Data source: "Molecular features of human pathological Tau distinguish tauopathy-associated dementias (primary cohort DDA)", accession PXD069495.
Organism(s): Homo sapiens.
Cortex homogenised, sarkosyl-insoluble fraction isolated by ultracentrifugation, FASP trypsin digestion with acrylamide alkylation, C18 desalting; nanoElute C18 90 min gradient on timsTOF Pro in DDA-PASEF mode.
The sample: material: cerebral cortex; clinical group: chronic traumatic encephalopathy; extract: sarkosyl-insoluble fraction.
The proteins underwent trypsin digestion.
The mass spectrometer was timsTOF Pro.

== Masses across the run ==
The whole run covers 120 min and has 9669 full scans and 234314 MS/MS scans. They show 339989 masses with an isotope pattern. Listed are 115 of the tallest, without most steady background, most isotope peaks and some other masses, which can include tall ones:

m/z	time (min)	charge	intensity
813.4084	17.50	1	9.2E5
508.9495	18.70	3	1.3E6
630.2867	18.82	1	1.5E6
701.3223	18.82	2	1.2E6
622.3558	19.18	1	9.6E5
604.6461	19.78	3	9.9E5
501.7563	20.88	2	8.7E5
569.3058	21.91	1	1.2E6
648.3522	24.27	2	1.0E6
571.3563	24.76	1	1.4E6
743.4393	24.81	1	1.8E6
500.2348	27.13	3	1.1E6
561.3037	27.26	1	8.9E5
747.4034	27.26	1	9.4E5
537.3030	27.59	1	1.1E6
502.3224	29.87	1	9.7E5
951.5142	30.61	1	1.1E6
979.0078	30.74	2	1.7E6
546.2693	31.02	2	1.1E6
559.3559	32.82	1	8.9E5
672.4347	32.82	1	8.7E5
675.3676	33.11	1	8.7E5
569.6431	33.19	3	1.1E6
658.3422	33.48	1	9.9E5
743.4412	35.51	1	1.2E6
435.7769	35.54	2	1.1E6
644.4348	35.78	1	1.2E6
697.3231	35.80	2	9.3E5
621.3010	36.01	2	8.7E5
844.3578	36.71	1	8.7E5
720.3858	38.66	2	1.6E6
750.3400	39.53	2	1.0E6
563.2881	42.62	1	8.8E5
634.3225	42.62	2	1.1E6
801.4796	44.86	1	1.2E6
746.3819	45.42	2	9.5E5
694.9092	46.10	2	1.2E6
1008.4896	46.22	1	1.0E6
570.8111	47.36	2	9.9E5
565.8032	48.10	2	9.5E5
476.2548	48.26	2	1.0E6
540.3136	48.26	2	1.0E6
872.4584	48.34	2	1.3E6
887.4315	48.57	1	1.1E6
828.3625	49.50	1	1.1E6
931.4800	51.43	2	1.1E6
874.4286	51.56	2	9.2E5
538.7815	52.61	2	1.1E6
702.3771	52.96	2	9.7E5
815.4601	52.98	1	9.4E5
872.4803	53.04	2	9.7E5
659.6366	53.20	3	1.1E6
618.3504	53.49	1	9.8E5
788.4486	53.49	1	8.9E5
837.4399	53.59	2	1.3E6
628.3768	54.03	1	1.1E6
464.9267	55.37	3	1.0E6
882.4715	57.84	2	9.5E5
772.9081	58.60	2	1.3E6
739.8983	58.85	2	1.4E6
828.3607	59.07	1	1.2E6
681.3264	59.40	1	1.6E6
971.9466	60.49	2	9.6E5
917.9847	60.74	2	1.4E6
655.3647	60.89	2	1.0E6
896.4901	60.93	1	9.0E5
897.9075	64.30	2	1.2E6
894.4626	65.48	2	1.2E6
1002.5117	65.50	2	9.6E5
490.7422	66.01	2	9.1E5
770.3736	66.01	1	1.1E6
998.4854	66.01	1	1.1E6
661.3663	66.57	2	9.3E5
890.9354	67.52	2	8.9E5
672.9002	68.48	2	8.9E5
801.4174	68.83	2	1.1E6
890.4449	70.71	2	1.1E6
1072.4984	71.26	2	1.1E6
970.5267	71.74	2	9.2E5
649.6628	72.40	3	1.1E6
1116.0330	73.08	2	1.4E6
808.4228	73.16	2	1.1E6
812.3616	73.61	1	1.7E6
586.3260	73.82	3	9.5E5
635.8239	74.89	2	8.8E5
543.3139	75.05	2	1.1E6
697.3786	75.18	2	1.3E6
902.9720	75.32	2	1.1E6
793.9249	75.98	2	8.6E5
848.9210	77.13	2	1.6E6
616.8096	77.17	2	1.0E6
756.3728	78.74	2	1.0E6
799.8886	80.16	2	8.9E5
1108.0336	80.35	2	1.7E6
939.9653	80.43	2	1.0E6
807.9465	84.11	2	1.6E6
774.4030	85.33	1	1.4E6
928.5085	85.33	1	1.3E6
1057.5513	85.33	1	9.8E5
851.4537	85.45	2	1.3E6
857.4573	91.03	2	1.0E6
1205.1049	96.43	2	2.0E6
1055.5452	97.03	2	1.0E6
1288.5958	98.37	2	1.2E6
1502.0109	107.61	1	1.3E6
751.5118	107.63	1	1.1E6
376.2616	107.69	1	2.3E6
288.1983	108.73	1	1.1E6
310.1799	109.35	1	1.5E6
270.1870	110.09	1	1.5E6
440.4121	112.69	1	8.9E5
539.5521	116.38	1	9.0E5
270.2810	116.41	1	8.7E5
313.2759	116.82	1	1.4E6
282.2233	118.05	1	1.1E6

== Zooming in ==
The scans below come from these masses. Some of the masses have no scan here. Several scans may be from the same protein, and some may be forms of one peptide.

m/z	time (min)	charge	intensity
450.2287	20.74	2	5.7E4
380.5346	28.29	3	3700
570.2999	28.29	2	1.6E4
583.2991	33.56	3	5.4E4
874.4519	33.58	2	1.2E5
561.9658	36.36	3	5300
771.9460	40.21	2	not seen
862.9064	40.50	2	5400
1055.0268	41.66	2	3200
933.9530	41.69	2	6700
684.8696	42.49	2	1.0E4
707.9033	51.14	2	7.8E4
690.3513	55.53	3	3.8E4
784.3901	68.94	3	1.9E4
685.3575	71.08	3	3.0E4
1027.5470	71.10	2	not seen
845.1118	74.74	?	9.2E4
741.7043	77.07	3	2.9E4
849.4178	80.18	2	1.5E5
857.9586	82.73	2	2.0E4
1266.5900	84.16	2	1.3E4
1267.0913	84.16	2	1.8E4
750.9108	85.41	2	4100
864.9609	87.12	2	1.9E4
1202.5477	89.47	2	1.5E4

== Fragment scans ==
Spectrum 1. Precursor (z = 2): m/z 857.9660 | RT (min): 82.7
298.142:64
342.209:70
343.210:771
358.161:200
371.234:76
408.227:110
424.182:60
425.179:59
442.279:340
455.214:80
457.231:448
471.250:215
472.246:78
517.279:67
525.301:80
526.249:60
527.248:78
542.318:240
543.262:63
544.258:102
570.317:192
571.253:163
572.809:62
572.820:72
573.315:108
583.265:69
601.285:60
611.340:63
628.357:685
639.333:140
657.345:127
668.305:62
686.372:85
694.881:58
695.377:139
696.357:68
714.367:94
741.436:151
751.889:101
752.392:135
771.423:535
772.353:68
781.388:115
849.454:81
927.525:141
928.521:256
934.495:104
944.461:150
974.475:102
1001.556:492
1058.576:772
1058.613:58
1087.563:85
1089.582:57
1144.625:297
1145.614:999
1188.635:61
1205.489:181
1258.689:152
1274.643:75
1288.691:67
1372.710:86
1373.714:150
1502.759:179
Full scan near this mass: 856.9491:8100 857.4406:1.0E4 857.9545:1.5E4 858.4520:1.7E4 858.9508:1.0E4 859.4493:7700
What each peak is:
y3	343.210
y4	442.279
y5	628.357
y6	741.436
y8	1001.556
y9	1058.576
y10	1145.614
y10 2+	573.315
y11	1258.689
y12	1373.714
y13	1502.759
y13 2+	751.889
b3	342.209
b4	457.231
b5	570.317
b6	657.345
b7	714.367
b9	974.475
b10	1087.563
b12	1372.710
y5-NH3	611.340
b6-H2O	639.333
b7-H2O	696.357
a5	542.318
a7	686.372
parent-NH3 2+	849.454
IED internal	358.161
y13 2+ isotope	752.392
Ranking:
#1 VIEDLSGPYIWVPAR (99%)

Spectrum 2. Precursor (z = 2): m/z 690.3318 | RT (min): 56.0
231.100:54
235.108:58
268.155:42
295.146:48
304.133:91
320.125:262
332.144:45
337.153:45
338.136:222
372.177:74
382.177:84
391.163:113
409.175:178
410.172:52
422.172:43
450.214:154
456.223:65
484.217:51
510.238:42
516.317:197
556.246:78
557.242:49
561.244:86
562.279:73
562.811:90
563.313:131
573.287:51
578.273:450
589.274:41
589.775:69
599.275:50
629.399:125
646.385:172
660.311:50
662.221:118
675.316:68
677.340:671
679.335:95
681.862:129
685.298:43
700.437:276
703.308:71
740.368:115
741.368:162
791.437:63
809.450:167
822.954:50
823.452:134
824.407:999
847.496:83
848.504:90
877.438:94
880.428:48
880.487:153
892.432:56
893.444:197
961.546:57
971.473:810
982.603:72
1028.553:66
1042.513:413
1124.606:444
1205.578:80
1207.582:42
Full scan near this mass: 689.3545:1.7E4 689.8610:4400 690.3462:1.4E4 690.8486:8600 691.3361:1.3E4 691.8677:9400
What each peak is:
y3	450.214
y4	578.273
y5	677.340
y6	824.407
y7	971.473
y8	1042.513
y9	1205.578
b3	338.136
b4	409.175
b5	556.246
b6	703.308
y2-NH3	332.144
y4-NH3	561.244
y5-NH3	660.311
b3-H2O	320.125
b4-H2O	391.163
b6-H2O	685.298
a6	675.316
YA internal	235.108
FF internal	295.146
YAF internal	382.177
Ranking:
#1 SSYAFFVQTC[Propionamide]R (99%)

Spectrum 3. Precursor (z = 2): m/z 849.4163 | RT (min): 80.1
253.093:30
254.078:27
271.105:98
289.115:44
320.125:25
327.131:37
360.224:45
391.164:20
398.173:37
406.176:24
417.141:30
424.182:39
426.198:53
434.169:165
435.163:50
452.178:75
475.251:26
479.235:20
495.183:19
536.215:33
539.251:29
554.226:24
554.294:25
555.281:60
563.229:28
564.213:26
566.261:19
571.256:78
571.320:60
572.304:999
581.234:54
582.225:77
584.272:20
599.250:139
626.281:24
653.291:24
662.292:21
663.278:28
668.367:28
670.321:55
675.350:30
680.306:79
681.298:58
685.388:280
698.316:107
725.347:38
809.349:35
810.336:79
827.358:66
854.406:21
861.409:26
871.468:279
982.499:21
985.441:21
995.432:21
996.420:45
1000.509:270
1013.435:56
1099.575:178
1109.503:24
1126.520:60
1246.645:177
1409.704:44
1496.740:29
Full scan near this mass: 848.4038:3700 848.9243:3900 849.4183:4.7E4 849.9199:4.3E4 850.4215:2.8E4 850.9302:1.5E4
What each peak is: none
Ranking: no peptide assigned
Part of the spectrum fits: NSSYFVEWIPNNVK, charge 2, m/z 848.92; its peaks: b3 289.115, y3 360.224, b4 452.178, y5 571.320, b5 599.250, b6 698.316, b7 827.358, b8 1013.435, b9 1126.520

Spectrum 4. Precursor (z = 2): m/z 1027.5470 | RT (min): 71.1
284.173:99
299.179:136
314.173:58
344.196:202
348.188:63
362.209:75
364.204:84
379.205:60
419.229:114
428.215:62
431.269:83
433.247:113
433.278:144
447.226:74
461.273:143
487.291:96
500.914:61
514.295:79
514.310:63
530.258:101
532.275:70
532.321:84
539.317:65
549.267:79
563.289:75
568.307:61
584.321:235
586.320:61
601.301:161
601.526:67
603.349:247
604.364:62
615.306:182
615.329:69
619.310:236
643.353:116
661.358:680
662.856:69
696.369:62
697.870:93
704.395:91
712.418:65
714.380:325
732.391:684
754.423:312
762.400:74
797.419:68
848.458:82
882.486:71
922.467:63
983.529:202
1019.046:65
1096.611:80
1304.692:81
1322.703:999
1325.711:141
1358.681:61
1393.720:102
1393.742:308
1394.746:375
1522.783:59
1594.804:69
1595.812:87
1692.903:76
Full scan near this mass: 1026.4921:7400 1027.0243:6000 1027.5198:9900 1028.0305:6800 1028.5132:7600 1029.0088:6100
What each peak is:
y2	284.173
y5	584.321
y7	754.423
y8	882.486
y9	983.529
y10	1096.611
y12	1322.703
y13	1393.742
y14	1522.783
y15 2+	797.419
y16	1692.903
b3	362.209
b4	461.273
b5	532.321
b6	661.358
b7	732.391
y12-H2O	1304.692
b3-H2O	344.196
b5-H2O	514.295
b6-H2O	643.353
b7-H2O	714.380
parent-NH3 2+	1019.046
TFVA internal	419.229
FVAE internal	447.226
y13 isotope	1394.746
Ranking:
#1 LTFVAEAPELTQGLSNVHK (99%)

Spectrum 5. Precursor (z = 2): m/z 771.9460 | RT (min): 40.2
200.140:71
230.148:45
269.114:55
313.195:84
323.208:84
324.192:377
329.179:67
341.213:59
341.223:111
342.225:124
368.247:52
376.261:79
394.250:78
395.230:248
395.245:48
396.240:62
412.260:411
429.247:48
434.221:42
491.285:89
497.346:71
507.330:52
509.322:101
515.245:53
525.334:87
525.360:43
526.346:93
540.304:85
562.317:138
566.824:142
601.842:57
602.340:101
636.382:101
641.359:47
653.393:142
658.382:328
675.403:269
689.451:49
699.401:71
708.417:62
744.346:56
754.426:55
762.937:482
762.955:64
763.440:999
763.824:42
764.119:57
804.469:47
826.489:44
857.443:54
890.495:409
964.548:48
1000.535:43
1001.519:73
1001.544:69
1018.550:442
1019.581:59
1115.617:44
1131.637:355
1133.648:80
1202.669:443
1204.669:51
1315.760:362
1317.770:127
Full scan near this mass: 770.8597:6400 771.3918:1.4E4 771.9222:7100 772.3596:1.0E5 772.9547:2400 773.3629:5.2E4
What each peak is:
y3	376.261
y4	491.285
y5	562.317
y6	675.403
y8	890.495
y9	1018.550
y10	1131.637
y11	1202.669
y11 2+	601.842
y12	1315.760
y12 2+	658.382
b3	341.223
b4	412.260
b5	525.334
b6	653.393
y9-H2O	1000.535
y9-NH3	1001.519
y13-NH3 2+	699.401
b3-H2O	323.208
b3-NH3	324.192
b4-H2O	394.250
b4-NH3	395.230
b5-H2O	507.330
b6-NH3	636.382
b9-NH3	964.548
a2	200.140
a5	497.346
parent-H2O 2+	762.937
parent-NH3 2+	763.440
TK internal	230.148
Ranking:
#1 QVLALQSQLADTKK (99%)

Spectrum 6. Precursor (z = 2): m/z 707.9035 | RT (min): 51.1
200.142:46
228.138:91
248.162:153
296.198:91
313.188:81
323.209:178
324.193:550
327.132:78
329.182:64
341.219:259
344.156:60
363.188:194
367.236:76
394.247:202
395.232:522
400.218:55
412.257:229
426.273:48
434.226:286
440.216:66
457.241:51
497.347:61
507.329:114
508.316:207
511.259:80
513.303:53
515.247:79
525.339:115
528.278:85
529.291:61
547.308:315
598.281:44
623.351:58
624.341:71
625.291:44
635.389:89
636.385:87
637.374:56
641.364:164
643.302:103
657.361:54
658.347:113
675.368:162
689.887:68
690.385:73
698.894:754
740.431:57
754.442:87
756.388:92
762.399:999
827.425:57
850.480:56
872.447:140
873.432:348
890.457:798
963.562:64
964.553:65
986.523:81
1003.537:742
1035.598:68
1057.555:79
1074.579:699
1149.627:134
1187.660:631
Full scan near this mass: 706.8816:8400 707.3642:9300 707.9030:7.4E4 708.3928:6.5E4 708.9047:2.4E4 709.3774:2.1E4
Against scan 5, the neutral mass is about 128.09 Da lighter. Shared peaks include that scan's b3, b4 and b5. Shifted by that mass: that scan's y5 to 434.226 (y4 here), y6 to 547.308 (y5 here), y8 to 762.399 (y7 here), y9 to 890.457 (y8 here), y10 to 1003.537 (y9 here).
What each peak is:
y2	248.162
y3	363.188
y4	434.226
y5	547.308
y6	675.368
y7	762.399
y8	890.457
y9	1003.537
y10	1074.579
y11	1187.660
b3	341.219
b4	412.257
b5	525.339
b7	740.431
y6-H2O	657.361
y6-NH3	658.347
y6-H2O 2+	329.182
y8-H2O	872.447
y8-NH3	873.432
y9-NH3	986.523
y10-NH3	1057.555
b3-H2O	323.209
b3-NH3	324.193
b4-H2O	394.247
b4-NH3	395.232
b5-H2O	507.329
b5-NH3	508.316
b6-H2O	635.389
b8-H2O	850.480
b9-H2O	963.562
b9-NH3	964.553
b11-H2O	1149.627
a2	200.142
a5	497.347
parent-H2O 2+	698.894
ALQ internal	313.188
QSQ internal	344.156
ALQS internal	400.218
LALQ internal	426.273
LQSQ internal	457.241
Ranking:
#1 QVLALQSQLADTK (99%)

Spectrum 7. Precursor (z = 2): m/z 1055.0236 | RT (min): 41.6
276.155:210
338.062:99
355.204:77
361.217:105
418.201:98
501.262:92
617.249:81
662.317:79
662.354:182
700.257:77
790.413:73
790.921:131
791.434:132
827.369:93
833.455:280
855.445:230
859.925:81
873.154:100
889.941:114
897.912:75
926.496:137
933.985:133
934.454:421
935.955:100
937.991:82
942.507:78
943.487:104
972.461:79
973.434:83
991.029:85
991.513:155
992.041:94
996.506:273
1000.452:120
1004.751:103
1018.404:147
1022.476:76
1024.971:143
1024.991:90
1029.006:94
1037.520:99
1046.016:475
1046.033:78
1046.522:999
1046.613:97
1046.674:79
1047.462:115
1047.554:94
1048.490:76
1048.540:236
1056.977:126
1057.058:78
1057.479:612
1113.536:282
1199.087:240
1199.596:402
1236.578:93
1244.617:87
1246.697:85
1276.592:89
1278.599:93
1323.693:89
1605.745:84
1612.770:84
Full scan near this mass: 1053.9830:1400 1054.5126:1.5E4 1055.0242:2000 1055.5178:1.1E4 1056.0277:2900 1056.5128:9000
What each peak is:
y3	361.217
y8	833.455
y9	996.506
b6	662.317
b9	1000.452
b10	1113.536
b11	1276.592
y16-NH3 2+	889.941
a9	972.461
parent-H2O 2+	1046.016
parent-NH3 2+	1046.522
Ranking:
#1 IEAGQYNSHLYGTSVQSVR (50%)

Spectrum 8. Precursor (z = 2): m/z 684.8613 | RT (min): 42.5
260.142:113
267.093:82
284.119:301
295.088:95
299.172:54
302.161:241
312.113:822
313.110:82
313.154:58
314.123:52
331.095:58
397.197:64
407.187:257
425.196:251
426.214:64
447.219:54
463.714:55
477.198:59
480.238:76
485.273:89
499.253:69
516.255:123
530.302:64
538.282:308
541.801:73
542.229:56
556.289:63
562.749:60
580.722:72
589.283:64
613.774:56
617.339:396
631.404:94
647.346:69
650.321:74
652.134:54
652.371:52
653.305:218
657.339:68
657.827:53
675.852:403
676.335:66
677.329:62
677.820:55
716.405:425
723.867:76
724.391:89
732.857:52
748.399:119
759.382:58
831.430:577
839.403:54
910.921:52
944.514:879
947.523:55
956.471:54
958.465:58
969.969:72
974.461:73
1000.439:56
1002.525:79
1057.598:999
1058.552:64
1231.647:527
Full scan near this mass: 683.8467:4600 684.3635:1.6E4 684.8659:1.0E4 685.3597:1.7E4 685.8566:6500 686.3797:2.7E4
What each peak is:
y5	530.302
y6	617.339
y7	716.405
y8	831.430
y9	944.514
y10	1057.598
y11	1231.647
b2	312.113
b3	425.196
b4	538.282
b5	653.305
b7	839.403
b3-H2O	407.187
b11-NH3 2+	589.283
a2	284.119
a3	397.197
parent-H2O 2+	675.852
parent-NH3 2+	676.335
Ranking:
#1 HC[Propionamide]ILDVSANAVR (99%)

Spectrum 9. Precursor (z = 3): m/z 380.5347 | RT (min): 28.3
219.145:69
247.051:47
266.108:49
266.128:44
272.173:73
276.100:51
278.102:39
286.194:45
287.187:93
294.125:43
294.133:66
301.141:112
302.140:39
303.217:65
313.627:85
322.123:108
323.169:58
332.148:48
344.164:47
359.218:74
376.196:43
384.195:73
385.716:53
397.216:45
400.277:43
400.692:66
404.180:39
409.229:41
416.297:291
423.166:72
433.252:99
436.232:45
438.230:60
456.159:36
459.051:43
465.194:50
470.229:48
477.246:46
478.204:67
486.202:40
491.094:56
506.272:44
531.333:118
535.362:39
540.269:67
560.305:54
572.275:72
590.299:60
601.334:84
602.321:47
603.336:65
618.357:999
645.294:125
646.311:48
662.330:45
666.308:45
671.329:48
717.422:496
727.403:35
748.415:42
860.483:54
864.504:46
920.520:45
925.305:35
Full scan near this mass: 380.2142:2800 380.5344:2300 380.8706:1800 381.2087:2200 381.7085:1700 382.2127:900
What each peak is:
y2	303.217
y3	416.297
y4	531.333
y5	618.357
y6	717.422
y6 2+	359.218
y7	864.504
b2	276.100
b3	423.166
y5-NH3	601.334
C[Propionamide]F-CO internal	294.125
C[Propionamide]F internal	322.123
Ranking:
#1 TC[Propionamide]FVSDLKR (99%)

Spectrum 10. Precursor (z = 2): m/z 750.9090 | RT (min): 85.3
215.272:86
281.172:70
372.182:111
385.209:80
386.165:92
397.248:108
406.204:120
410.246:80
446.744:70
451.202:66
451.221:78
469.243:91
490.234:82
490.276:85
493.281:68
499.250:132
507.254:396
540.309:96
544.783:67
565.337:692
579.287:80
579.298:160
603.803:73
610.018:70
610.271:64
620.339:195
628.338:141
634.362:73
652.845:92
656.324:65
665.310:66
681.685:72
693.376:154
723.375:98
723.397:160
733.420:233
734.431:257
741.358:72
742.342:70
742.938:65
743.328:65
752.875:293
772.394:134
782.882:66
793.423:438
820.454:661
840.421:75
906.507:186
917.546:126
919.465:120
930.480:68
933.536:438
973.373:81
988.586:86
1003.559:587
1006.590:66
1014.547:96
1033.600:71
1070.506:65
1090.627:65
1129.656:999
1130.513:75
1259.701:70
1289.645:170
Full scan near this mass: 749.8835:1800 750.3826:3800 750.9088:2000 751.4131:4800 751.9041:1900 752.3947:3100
What each peak is:
y4	406.204
y5	507.254
y6	620.339
y7	733.420
y8	820.454
y9	933.536
y11	1129.656
y11 2+	565.337
b3	372.182
y5-NH3	490.234
b4-H2O	451.221
PVLS internal	397.248
Ranking:
#1 EIEPVLSLLTSGSR (90%)

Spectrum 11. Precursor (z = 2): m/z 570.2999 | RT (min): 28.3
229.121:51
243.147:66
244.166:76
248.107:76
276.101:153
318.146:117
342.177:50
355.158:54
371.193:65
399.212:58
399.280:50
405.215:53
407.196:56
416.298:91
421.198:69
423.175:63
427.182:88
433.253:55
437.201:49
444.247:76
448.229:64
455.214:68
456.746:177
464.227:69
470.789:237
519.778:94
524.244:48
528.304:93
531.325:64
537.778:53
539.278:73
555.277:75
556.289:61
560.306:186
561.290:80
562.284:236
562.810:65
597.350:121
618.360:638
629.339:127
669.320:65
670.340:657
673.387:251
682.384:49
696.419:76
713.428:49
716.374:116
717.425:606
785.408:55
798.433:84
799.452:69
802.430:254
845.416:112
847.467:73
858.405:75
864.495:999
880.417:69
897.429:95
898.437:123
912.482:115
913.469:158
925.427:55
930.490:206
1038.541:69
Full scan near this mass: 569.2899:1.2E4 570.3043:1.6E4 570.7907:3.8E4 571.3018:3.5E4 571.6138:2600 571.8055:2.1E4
The same neutral mass as scan 9, in a different charge state and at about the same time. Shared peaks include scan 9's b2, b3, y3, y4, y5, y6 and y7.
What each peak is:
y3	416.298
y4	531.325
y5	618.360
y6	717.425
y7	864.495
y8	1038.541
y8 2+	519.778
b2	276.101
b3	423.175
y7-NH3	847.467
a2	248.107
parent-H2O 2+	561.290
SDLK internal	444.247
Ranking:
#1 TC[Propionamide]FVSDLKR (99%)

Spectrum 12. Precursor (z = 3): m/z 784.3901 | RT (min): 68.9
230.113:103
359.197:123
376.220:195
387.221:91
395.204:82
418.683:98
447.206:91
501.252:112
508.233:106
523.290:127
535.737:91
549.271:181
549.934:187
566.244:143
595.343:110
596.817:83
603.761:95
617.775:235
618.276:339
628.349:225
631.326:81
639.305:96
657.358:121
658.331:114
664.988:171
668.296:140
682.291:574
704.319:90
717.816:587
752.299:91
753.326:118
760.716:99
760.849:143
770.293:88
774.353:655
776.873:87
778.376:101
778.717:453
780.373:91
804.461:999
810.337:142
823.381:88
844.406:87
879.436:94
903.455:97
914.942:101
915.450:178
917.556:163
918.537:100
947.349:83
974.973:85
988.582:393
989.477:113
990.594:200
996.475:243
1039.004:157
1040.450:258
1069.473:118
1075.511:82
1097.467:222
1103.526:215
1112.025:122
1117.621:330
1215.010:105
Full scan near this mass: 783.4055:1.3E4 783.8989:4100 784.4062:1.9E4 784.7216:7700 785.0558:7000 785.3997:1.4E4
What each peak is:
y3	376.220
y4	523.290
y7	804.461
y8	917.556
y9	988.582
y10	1117.621
y20 2+	1112.025
b5	549.271
b7	810.337
b9	1040.450
b10	1097.467
b11 2+	617.775
b12 2+	682.291
b13 2+	717.816
b14 2+	774.353
b16 2+	879.436
b17 2+	914.942
b19 2+	1039.004
y3-NH3	359.197
y20-NH3 2+	1103.526
parent-H2O 3+	778.376
parent-NH3 3+	778.717
TQ internal	230.113
b11 2+ isotope	618.276
b17 2+ isotope	915.450
Ranking:
#1 KGDTFSC[Propionamide]MVGHEALPLAFTQK (99%)

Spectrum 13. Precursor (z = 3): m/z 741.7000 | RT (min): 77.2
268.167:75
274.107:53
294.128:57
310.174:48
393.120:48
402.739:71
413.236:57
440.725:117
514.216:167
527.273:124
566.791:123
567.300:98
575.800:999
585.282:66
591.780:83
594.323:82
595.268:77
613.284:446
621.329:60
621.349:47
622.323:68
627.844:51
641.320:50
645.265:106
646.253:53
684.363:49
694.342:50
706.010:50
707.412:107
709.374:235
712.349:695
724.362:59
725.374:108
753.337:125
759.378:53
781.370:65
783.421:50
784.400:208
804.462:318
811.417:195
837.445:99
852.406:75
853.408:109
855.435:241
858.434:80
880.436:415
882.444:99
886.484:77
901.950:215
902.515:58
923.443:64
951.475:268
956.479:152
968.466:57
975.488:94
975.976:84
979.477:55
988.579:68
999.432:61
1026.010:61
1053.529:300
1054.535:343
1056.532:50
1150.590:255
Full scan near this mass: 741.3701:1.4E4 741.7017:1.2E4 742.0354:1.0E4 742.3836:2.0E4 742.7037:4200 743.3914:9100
What each peak is:
y5	594.323
y6	707.412
y7	804.462
y7 2+	402.739
y9	988.579
y11 2+	627.844
y15 2+	858.434
y16 2+	901.950
y17 2+	975.488
y18 2+	1026.010
b3	274.107
Ranking:
#1 GDTFSC[Propionamide]MVGHEALPLAFTQK (90%)

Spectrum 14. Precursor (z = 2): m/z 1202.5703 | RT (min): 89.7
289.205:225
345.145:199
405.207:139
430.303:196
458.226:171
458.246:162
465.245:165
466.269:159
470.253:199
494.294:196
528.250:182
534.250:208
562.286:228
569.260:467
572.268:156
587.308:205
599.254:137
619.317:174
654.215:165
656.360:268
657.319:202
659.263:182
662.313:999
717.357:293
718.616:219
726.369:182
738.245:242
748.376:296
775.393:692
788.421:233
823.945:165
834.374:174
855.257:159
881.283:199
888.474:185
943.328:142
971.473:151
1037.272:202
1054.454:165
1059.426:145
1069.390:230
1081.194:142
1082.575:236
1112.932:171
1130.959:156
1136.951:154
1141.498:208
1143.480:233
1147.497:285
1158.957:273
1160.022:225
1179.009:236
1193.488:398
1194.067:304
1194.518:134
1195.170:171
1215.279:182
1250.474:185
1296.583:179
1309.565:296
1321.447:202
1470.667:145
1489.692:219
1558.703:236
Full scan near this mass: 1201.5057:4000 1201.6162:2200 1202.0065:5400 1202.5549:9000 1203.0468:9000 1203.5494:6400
What each peak is:
y3	405.207
y4	534.250
y5	662.313
y6	775.393
y7	888.474
y12	1489.692
b4	345.145
b5	458.226
b6-H2O	569.260
b11-NH3	1141.498
parent-NH3 2+	1194.067
Ranking:
#1 DAASLESQLQDTQELLQEETR (90%)

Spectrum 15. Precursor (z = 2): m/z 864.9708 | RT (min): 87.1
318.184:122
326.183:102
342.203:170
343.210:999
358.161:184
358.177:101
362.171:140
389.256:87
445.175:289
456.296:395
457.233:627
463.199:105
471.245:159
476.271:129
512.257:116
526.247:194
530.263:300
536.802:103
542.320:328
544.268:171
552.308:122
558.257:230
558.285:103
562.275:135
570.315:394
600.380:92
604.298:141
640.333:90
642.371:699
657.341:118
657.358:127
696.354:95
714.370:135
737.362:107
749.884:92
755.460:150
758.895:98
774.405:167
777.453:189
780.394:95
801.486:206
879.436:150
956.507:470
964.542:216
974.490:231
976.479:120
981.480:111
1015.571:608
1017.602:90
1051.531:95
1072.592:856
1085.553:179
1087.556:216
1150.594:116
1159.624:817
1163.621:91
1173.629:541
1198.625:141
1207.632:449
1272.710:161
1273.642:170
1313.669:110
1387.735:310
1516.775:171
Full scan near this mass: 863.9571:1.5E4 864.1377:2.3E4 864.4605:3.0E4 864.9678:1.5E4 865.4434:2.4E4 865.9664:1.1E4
What each peak is: none
Ranking: none found

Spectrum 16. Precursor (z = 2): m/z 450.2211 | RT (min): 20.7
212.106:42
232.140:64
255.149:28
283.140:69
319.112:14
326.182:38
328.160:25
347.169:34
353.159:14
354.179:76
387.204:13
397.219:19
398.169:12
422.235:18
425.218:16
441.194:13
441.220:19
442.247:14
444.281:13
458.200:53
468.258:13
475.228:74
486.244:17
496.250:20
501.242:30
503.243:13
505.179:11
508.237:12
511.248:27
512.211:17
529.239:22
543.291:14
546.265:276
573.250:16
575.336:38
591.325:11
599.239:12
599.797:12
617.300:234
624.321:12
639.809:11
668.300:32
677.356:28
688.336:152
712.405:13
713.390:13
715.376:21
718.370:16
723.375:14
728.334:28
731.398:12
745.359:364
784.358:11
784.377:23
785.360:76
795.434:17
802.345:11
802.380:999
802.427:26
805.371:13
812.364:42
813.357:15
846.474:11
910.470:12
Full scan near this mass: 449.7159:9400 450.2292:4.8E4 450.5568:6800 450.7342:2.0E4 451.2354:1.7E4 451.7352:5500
What each peak is:
y2	232.140
y3	347.169
y4	475.228
y5	546.265
y6	617.300
y7	688.336
y8	745.359
y9	802.380
b3	212.106
b4	283.140
b5	354.179
b6	425.218
b8	668.300
y4-NH3	458.200
y5-NH3	529.239
y8-NH3	728.334
y9-H2O	784.377
y9-NH3	785.360
a5	326.182
a6	397.219
parent-H2O 2+	441.220
Ranking:
#1 PGGAAAQDGR (99%)

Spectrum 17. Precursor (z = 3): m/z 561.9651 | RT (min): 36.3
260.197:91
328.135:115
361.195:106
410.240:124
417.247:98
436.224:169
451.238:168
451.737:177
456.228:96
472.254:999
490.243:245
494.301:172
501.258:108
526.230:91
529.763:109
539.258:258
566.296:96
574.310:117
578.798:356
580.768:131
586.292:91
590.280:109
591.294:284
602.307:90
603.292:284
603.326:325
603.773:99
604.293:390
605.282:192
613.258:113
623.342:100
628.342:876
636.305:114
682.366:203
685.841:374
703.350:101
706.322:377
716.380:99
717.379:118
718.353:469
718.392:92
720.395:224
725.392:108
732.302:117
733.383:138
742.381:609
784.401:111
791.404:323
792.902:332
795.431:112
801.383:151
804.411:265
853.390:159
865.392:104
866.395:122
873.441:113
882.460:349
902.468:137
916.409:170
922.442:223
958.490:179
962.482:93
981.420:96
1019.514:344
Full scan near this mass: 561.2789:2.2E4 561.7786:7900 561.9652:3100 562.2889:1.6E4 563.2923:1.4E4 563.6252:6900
What each peak is:
y2	260.197
y4	494.301
y5	623.342
y7	795.431
y8	882.460
y9	1019.514
y10 2+	578.798
y11 2+	636.305
y12 2+	685.841
y13 2+	742.381
y14 2+	792.902
y9-H2O 2+	501.258
y13-H2O 2+	733.383
b7-H2O	784.401
b8-H2O 2+	436.224
Ranking:
#1 VTIVDHHSATESFIK (99%)

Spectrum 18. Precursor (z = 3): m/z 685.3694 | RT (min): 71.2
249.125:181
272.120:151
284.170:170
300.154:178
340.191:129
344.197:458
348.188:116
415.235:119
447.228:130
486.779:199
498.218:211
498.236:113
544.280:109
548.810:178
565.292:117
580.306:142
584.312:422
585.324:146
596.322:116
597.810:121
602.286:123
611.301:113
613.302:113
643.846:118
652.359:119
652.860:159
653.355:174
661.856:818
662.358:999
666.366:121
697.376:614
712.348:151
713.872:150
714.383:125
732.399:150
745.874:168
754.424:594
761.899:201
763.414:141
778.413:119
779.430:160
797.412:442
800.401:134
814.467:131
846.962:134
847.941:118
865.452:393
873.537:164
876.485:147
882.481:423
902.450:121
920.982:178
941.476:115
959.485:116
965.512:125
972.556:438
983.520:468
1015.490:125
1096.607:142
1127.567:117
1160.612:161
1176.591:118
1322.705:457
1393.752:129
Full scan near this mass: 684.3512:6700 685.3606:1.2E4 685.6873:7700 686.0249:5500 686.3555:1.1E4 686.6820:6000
The same neutral mass as scan 4, in a different charge state and at about the same time. The peaks in common include that scan's y5, y7, y8, y9, y10, y12, y13 and y15 2+.
What each peak is:
y2	284.170
y5	584.312
y7	754.424
y8	882.481
y9	983.520
y10	1096.607
y10 2+	548.810
y12	1322.705
y12 2+	661.856
y13	1393.752
y13 2+	697.376
y14 2+	761.899
y15 2+	797.412
y16 2+	846.962
b7	732.399
y8-NH3	865.452
y9-H2O	965.512
y12-H2O 2+	652.860
y12-NH3 2+	653.355
b3-H2O	344.197
b7-H2O	714.383
TF internal	249.125
VAE internal	300.154
y12 2+ isotope	662.358
Ranking:
#1 LTFVAEAPELTQGLSNVHK (99%)

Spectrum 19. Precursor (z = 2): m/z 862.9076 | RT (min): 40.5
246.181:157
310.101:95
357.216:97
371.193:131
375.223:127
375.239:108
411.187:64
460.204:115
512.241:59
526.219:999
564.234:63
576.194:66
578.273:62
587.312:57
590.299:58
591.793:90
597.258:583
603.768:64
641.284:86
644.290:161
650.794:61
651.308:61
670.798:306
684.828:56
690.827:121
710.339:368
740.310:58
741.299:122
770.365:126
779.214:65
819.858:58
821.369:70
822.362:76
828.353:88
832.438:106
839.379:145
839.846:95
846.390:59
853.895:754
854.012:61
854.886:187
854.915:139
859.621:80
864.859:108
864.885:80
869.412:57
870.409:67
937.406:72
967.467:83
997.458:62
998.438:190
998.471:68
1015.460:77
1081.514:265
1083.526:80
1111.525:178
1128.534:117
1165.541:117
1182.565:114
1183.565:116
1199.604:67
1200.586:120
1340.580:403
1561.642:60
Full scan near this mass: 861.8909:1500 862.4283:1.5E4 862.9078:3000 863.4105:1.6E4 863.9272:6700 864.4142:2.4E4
What each peak is:
y2	246.181
y3	375.223
y4	526.219
y5	597.258
y6	710.339
y7	839.379
y8	967.467
y9	1081.514
y13 2+	770.365
b6	644.290
b9	1015.460
b10	1128.534
b11	1199.604
b13 2+	740.310
y3-H2O	357.216
y7-H2O	821.369
y7-NH3	822.362
b4-NH3	411.187
b5-NH3	512.241
b7-NH3	741.299
b8-NH3	869.412
b9-H2O	997.458
b9-NH3	998.438
b10-NH3	1111.525
b11-NH3	1182.565
b11-NH3 2+	591.793
b14-NH3	1561.642
parent-H2O 2+	853.895
b11-NH3 isotope	1183.565
Ranking:
#1 QGLETDNKELAC[Trioxidation]EVK (90%)

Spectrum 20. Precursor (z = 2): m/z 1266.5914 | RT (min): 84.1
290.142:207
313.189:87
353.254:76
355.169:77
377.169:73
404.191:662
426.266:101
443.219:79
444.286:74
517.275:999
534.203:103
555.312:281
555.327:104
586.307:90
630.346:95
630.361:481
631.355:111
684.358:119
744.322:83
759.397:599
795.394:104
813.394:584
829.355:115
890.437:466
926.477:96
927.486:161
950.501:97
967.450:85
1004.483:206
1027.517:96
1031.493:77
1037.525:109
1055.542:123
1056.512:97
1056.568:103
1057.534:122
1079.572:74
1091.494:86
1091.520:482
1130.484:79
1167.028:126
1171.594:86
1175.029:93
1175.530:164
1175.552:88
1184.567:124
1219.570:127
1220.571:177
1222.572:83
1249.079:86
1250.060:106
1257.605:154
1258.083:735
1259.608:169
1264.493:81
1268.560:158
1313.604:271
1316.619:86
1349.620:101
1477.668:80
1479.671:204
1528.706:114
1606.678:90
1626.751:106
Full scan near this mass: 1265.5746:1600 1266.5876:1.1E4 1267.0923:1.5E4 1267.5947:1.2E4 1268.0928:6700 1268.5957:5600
What each peak is:
y2	290.142
y3	404.191
y4	517.275
y5	630.361
y6	759.397
y7	890.437
y8	1004.483
y9	1091.520
y10	1219.570
y12	1477.668
y13	1606.678
b3	313.189
b4	426.266
b5	555.312
b6	684.358
b7	813.394
b8	926.477
b9	1055.542
b10	1184.567
b11	1313.604
b13	1528.706
b7-H2O	795.394
b9-H2O	1037.525
parent-H2O 2+	1257.605
parent-NH3 2+	1258.083
y10 isotope	1220.571
Ranking:
#1 IAQLEEELEEEQSNMELLNDR (99%)

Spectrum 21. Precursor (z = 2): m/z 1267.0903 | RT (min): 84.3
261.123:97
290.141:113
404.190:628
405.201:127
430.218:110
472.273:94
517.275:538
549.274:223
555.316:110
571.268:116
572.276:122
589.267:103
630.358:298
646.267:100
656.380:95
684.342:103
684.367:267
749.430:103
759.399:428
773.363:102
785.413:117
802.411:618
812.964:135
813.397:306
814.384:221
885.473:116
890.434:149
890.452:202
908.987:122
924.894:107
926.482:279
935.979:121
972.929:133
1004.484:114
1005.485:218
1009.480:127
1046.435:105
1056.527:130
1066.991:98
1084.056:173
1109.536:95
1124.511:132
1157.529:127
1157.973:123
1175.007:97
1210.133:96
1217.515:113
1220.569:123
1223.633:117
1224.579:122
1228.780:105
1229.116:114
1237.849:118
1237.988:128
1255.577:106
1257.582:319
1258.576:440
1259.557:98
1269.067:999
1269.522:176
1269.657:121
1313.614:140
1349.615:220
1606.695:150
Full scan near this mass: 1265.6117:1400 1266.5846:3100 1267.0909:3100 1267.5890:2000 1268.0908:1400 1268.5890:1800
Compared with scan 20, this peptide measures about 1.00 Da heavier. The peaks in common include scan 20's b8, b11, y2, y3, y4, y5, y6 and y7. Shifted by that mass: scan 20's y8 to 1005.485, y10 to 1220.569.
What each peak is:
y2	290.141
y3	404.190
y4	517.275
y5	630.358
y6	759.399
y7	890.434
y8	1005.485
y10	1220.569
y11	1349.615
y19 2+	1175.007
b5	555.316
b6	684.367
b7	813.397
b8	926.482
b11	1313.614
parent-NH3 2+	1258.576
Ranking:
#1 IAQLEEELEEEQSN[Deamidated]MELLNDR (50%)
#2 IAQLEEELEEEQ[Deamidated]SNMELLNDR (40%)
Positional isomers that this scan does not fully resolve.

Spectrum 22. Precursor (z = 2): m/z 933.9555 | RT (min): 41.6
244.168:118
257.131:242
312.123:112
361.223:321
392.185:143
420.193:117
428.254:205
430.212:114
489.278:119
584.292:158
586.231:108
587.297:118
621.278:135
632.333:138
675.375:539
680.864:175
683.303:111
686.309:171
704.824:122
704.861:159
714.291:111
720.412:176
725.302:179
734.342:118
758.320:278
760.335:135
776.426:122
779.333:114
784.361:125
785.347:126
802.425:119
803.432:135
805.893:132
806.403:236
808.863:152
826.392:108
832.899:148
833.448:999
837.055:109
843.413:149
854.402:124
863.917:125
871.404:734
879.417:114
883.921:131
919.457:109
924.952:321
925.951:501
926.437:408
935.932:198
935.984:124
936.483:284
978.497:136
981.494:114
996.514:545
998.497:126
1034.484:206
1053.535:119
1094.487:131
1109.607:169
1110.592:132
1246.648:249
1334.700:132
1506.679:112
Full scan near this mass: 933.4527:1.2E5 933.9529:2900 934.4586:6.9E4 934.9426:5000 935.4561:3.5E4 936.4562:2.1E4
What each peak is:
y3	361.223
y4	489.278
y6	675.375
y7	776.426
y8	833.448
y9	996.514
y10	1109.607
y11	1246.648
y14 2+	805.893
b4	420.193
b7	758.320
b8	871.404
b9	1034.484
b14	1506.679
y9-H2O	978.497
a8	843.413
parent-H2O 2+	924.952
Ranking:
#1 AGQYNSHLYGTSVQSVR (99%)

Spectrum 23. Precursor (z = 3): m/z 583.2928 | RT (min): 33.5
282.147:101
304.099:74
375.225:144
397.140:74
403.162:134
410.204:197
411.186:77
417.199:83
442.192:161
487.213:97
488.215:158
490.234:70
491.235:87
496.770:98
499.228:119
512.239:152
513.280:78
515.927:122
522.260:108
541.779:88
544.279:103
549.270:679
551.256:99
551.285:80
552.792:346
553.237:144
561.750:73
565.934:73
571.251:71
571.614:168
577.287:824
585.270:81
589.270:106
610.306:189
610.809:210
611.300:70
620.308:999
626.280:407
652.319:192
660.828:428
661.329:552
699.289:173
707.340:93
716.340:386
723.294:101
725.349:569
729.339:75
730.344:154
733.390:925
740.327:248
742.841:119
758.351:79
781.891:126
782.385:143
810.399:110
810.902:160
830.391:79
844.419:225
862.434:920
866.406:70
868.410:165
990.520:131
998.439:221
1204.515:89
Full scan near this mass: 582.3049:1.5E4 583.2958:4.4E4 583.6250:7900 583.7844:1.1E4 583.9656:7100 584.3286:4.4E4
Against scan 19, the neutral mass is about 23.06 Da heavier. Shared peaks include that scan's y3. Moved by the same mass: that scan's y4 to 549.270, y5 to 620.308, y6 to 733.390, y7 to 862.434, y8 to 990.520.
What each peak is:
y3	375.225
y4	549.270
y5	620.308
y6	733.390
y7	862.434
y8	990.520
y9 2+	552.792
y10 2+	610.306
y11 2+	660.828
y12 2+	725.349
y13 2+	781.891
y14 2+	810.399
y7-H2O	844.419
y9-NH3 2+	544.279
y11-NH3 2+	652.319
y12-H2O 2+	716.340
b3-NH3	282.147
b4-H2O	410.204
b4-NH3	411.186
b5-NH3	512.239
b6-H2O	626.280
b7-H2O	740.327
b8-H2O	868.410
b9-NH3	998.439
b9-H2O 2+	499.228
b13-H2O 2+	742.841
parent-H2O 3+	577.287
C[Propionamide]EV internal	403.162
DNKE internal	487.213
ELAC[Propionamide] internal	488.215
y10 2+ isotope	610.809
y11 2+ isotope	661.329
y14 2+ isotope	810.902
Ranking:
#1 QGLETDNKELAC[Propionamide]EVK (99%)

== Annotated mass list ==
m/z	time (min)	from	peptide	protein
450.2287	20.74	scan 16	PGGAAAQDGR	DLG4
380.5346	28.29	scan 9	TC[Propionamide]FVSDLKR	ACTR10
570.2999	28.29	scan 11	TC[Propionamide]FVSDLKR	ACTR10
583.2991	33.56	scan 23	QGLETDNKELAC[Propionamide]EVK	MYH10
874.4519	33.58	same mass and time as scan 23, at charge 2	QGLETDNKELAC[Propionamide]EVK	MYH10
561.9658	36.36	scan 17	VTIVDHHSATESFIK	NOS1
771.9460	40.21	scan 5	QVLALQSQLADTKK	MYH10
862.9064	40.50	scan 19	QGLETDNKELAC[Trioxidation]EVK	MYH10
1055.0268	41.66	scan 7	IEAGQYNSHLYGTSVQSVR (uncertain)	DLG4, if the peptide is right
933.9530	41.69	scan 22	AGQYNSHLYGTSVQSVR	DLG4
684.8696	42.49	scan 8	HC[Propionamide]ILDVSANAVR	DLG4
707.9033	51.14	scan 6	QVLALQSQLADTK	MYH10
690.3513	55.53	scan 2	SSYAFFVQTC[Propionamide]R	HMGB1 (or a close relative)
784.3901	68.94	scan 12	KGDTFSC[Propionamide]MVGHEALPLAFTQK	IGHA1
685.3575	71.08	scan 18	LTFVAEAPELTQGLSNVHK	NOS1
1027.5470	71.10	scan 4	LTFVAEAPELTQGLSNVHK	NOS1
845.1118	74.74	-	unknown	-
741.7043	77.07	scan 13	GDTFSC[Propionamide]MVGHEALPLAFTQK	IGHA1
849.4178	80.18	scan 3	unknown	-
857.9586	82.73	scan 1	VIEDLSGPYIWVPAR	DLG4
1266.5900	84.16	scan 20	IAQLEEELEEEQSNMELLNDR	MYH10
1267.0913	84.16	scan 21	IAQLEEELEEEQSN[Deamidated]MELLNDR (site uncertain)	MYH10
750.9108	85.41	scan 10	EIEPVLSLLTSGSR	NOS1
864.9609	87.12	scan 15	unknown	-
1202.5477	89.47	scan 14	DAASLESQLQDTQELLQEETR	MYH10

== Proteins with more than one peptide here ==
- Scans 1, 8, 16 and 22: 4 peptides of Disks large homolog 4 (DLG4, P78352). These scans cover residues 101-110, 601-617, 625-636 and 707-721 of its 724 residues. Scan 7 may belong here too.
- Scans 4, 10, 17 and 18: 3 peptides of Nitric oxide synthase 1 (NOS1, P29475). These scans cover residues 208-221, 651-665 and 976-994 of its 1434 residues.
- Scans 5, 6, 14, 19, 20, 21 and 23: 5 peptides of Myosin-10 (MYH10, P35580). These scans cover residues 1227-1241, 1309-1329, 1365-1378 and 1738-1758 of its 1976 residues.
- Scans 12 and 13: 2 peptides of Immunoglobulin heavy constant alpha 1 (IGHA1, P01876). These scans cover residues 307-327 of its 398 residues.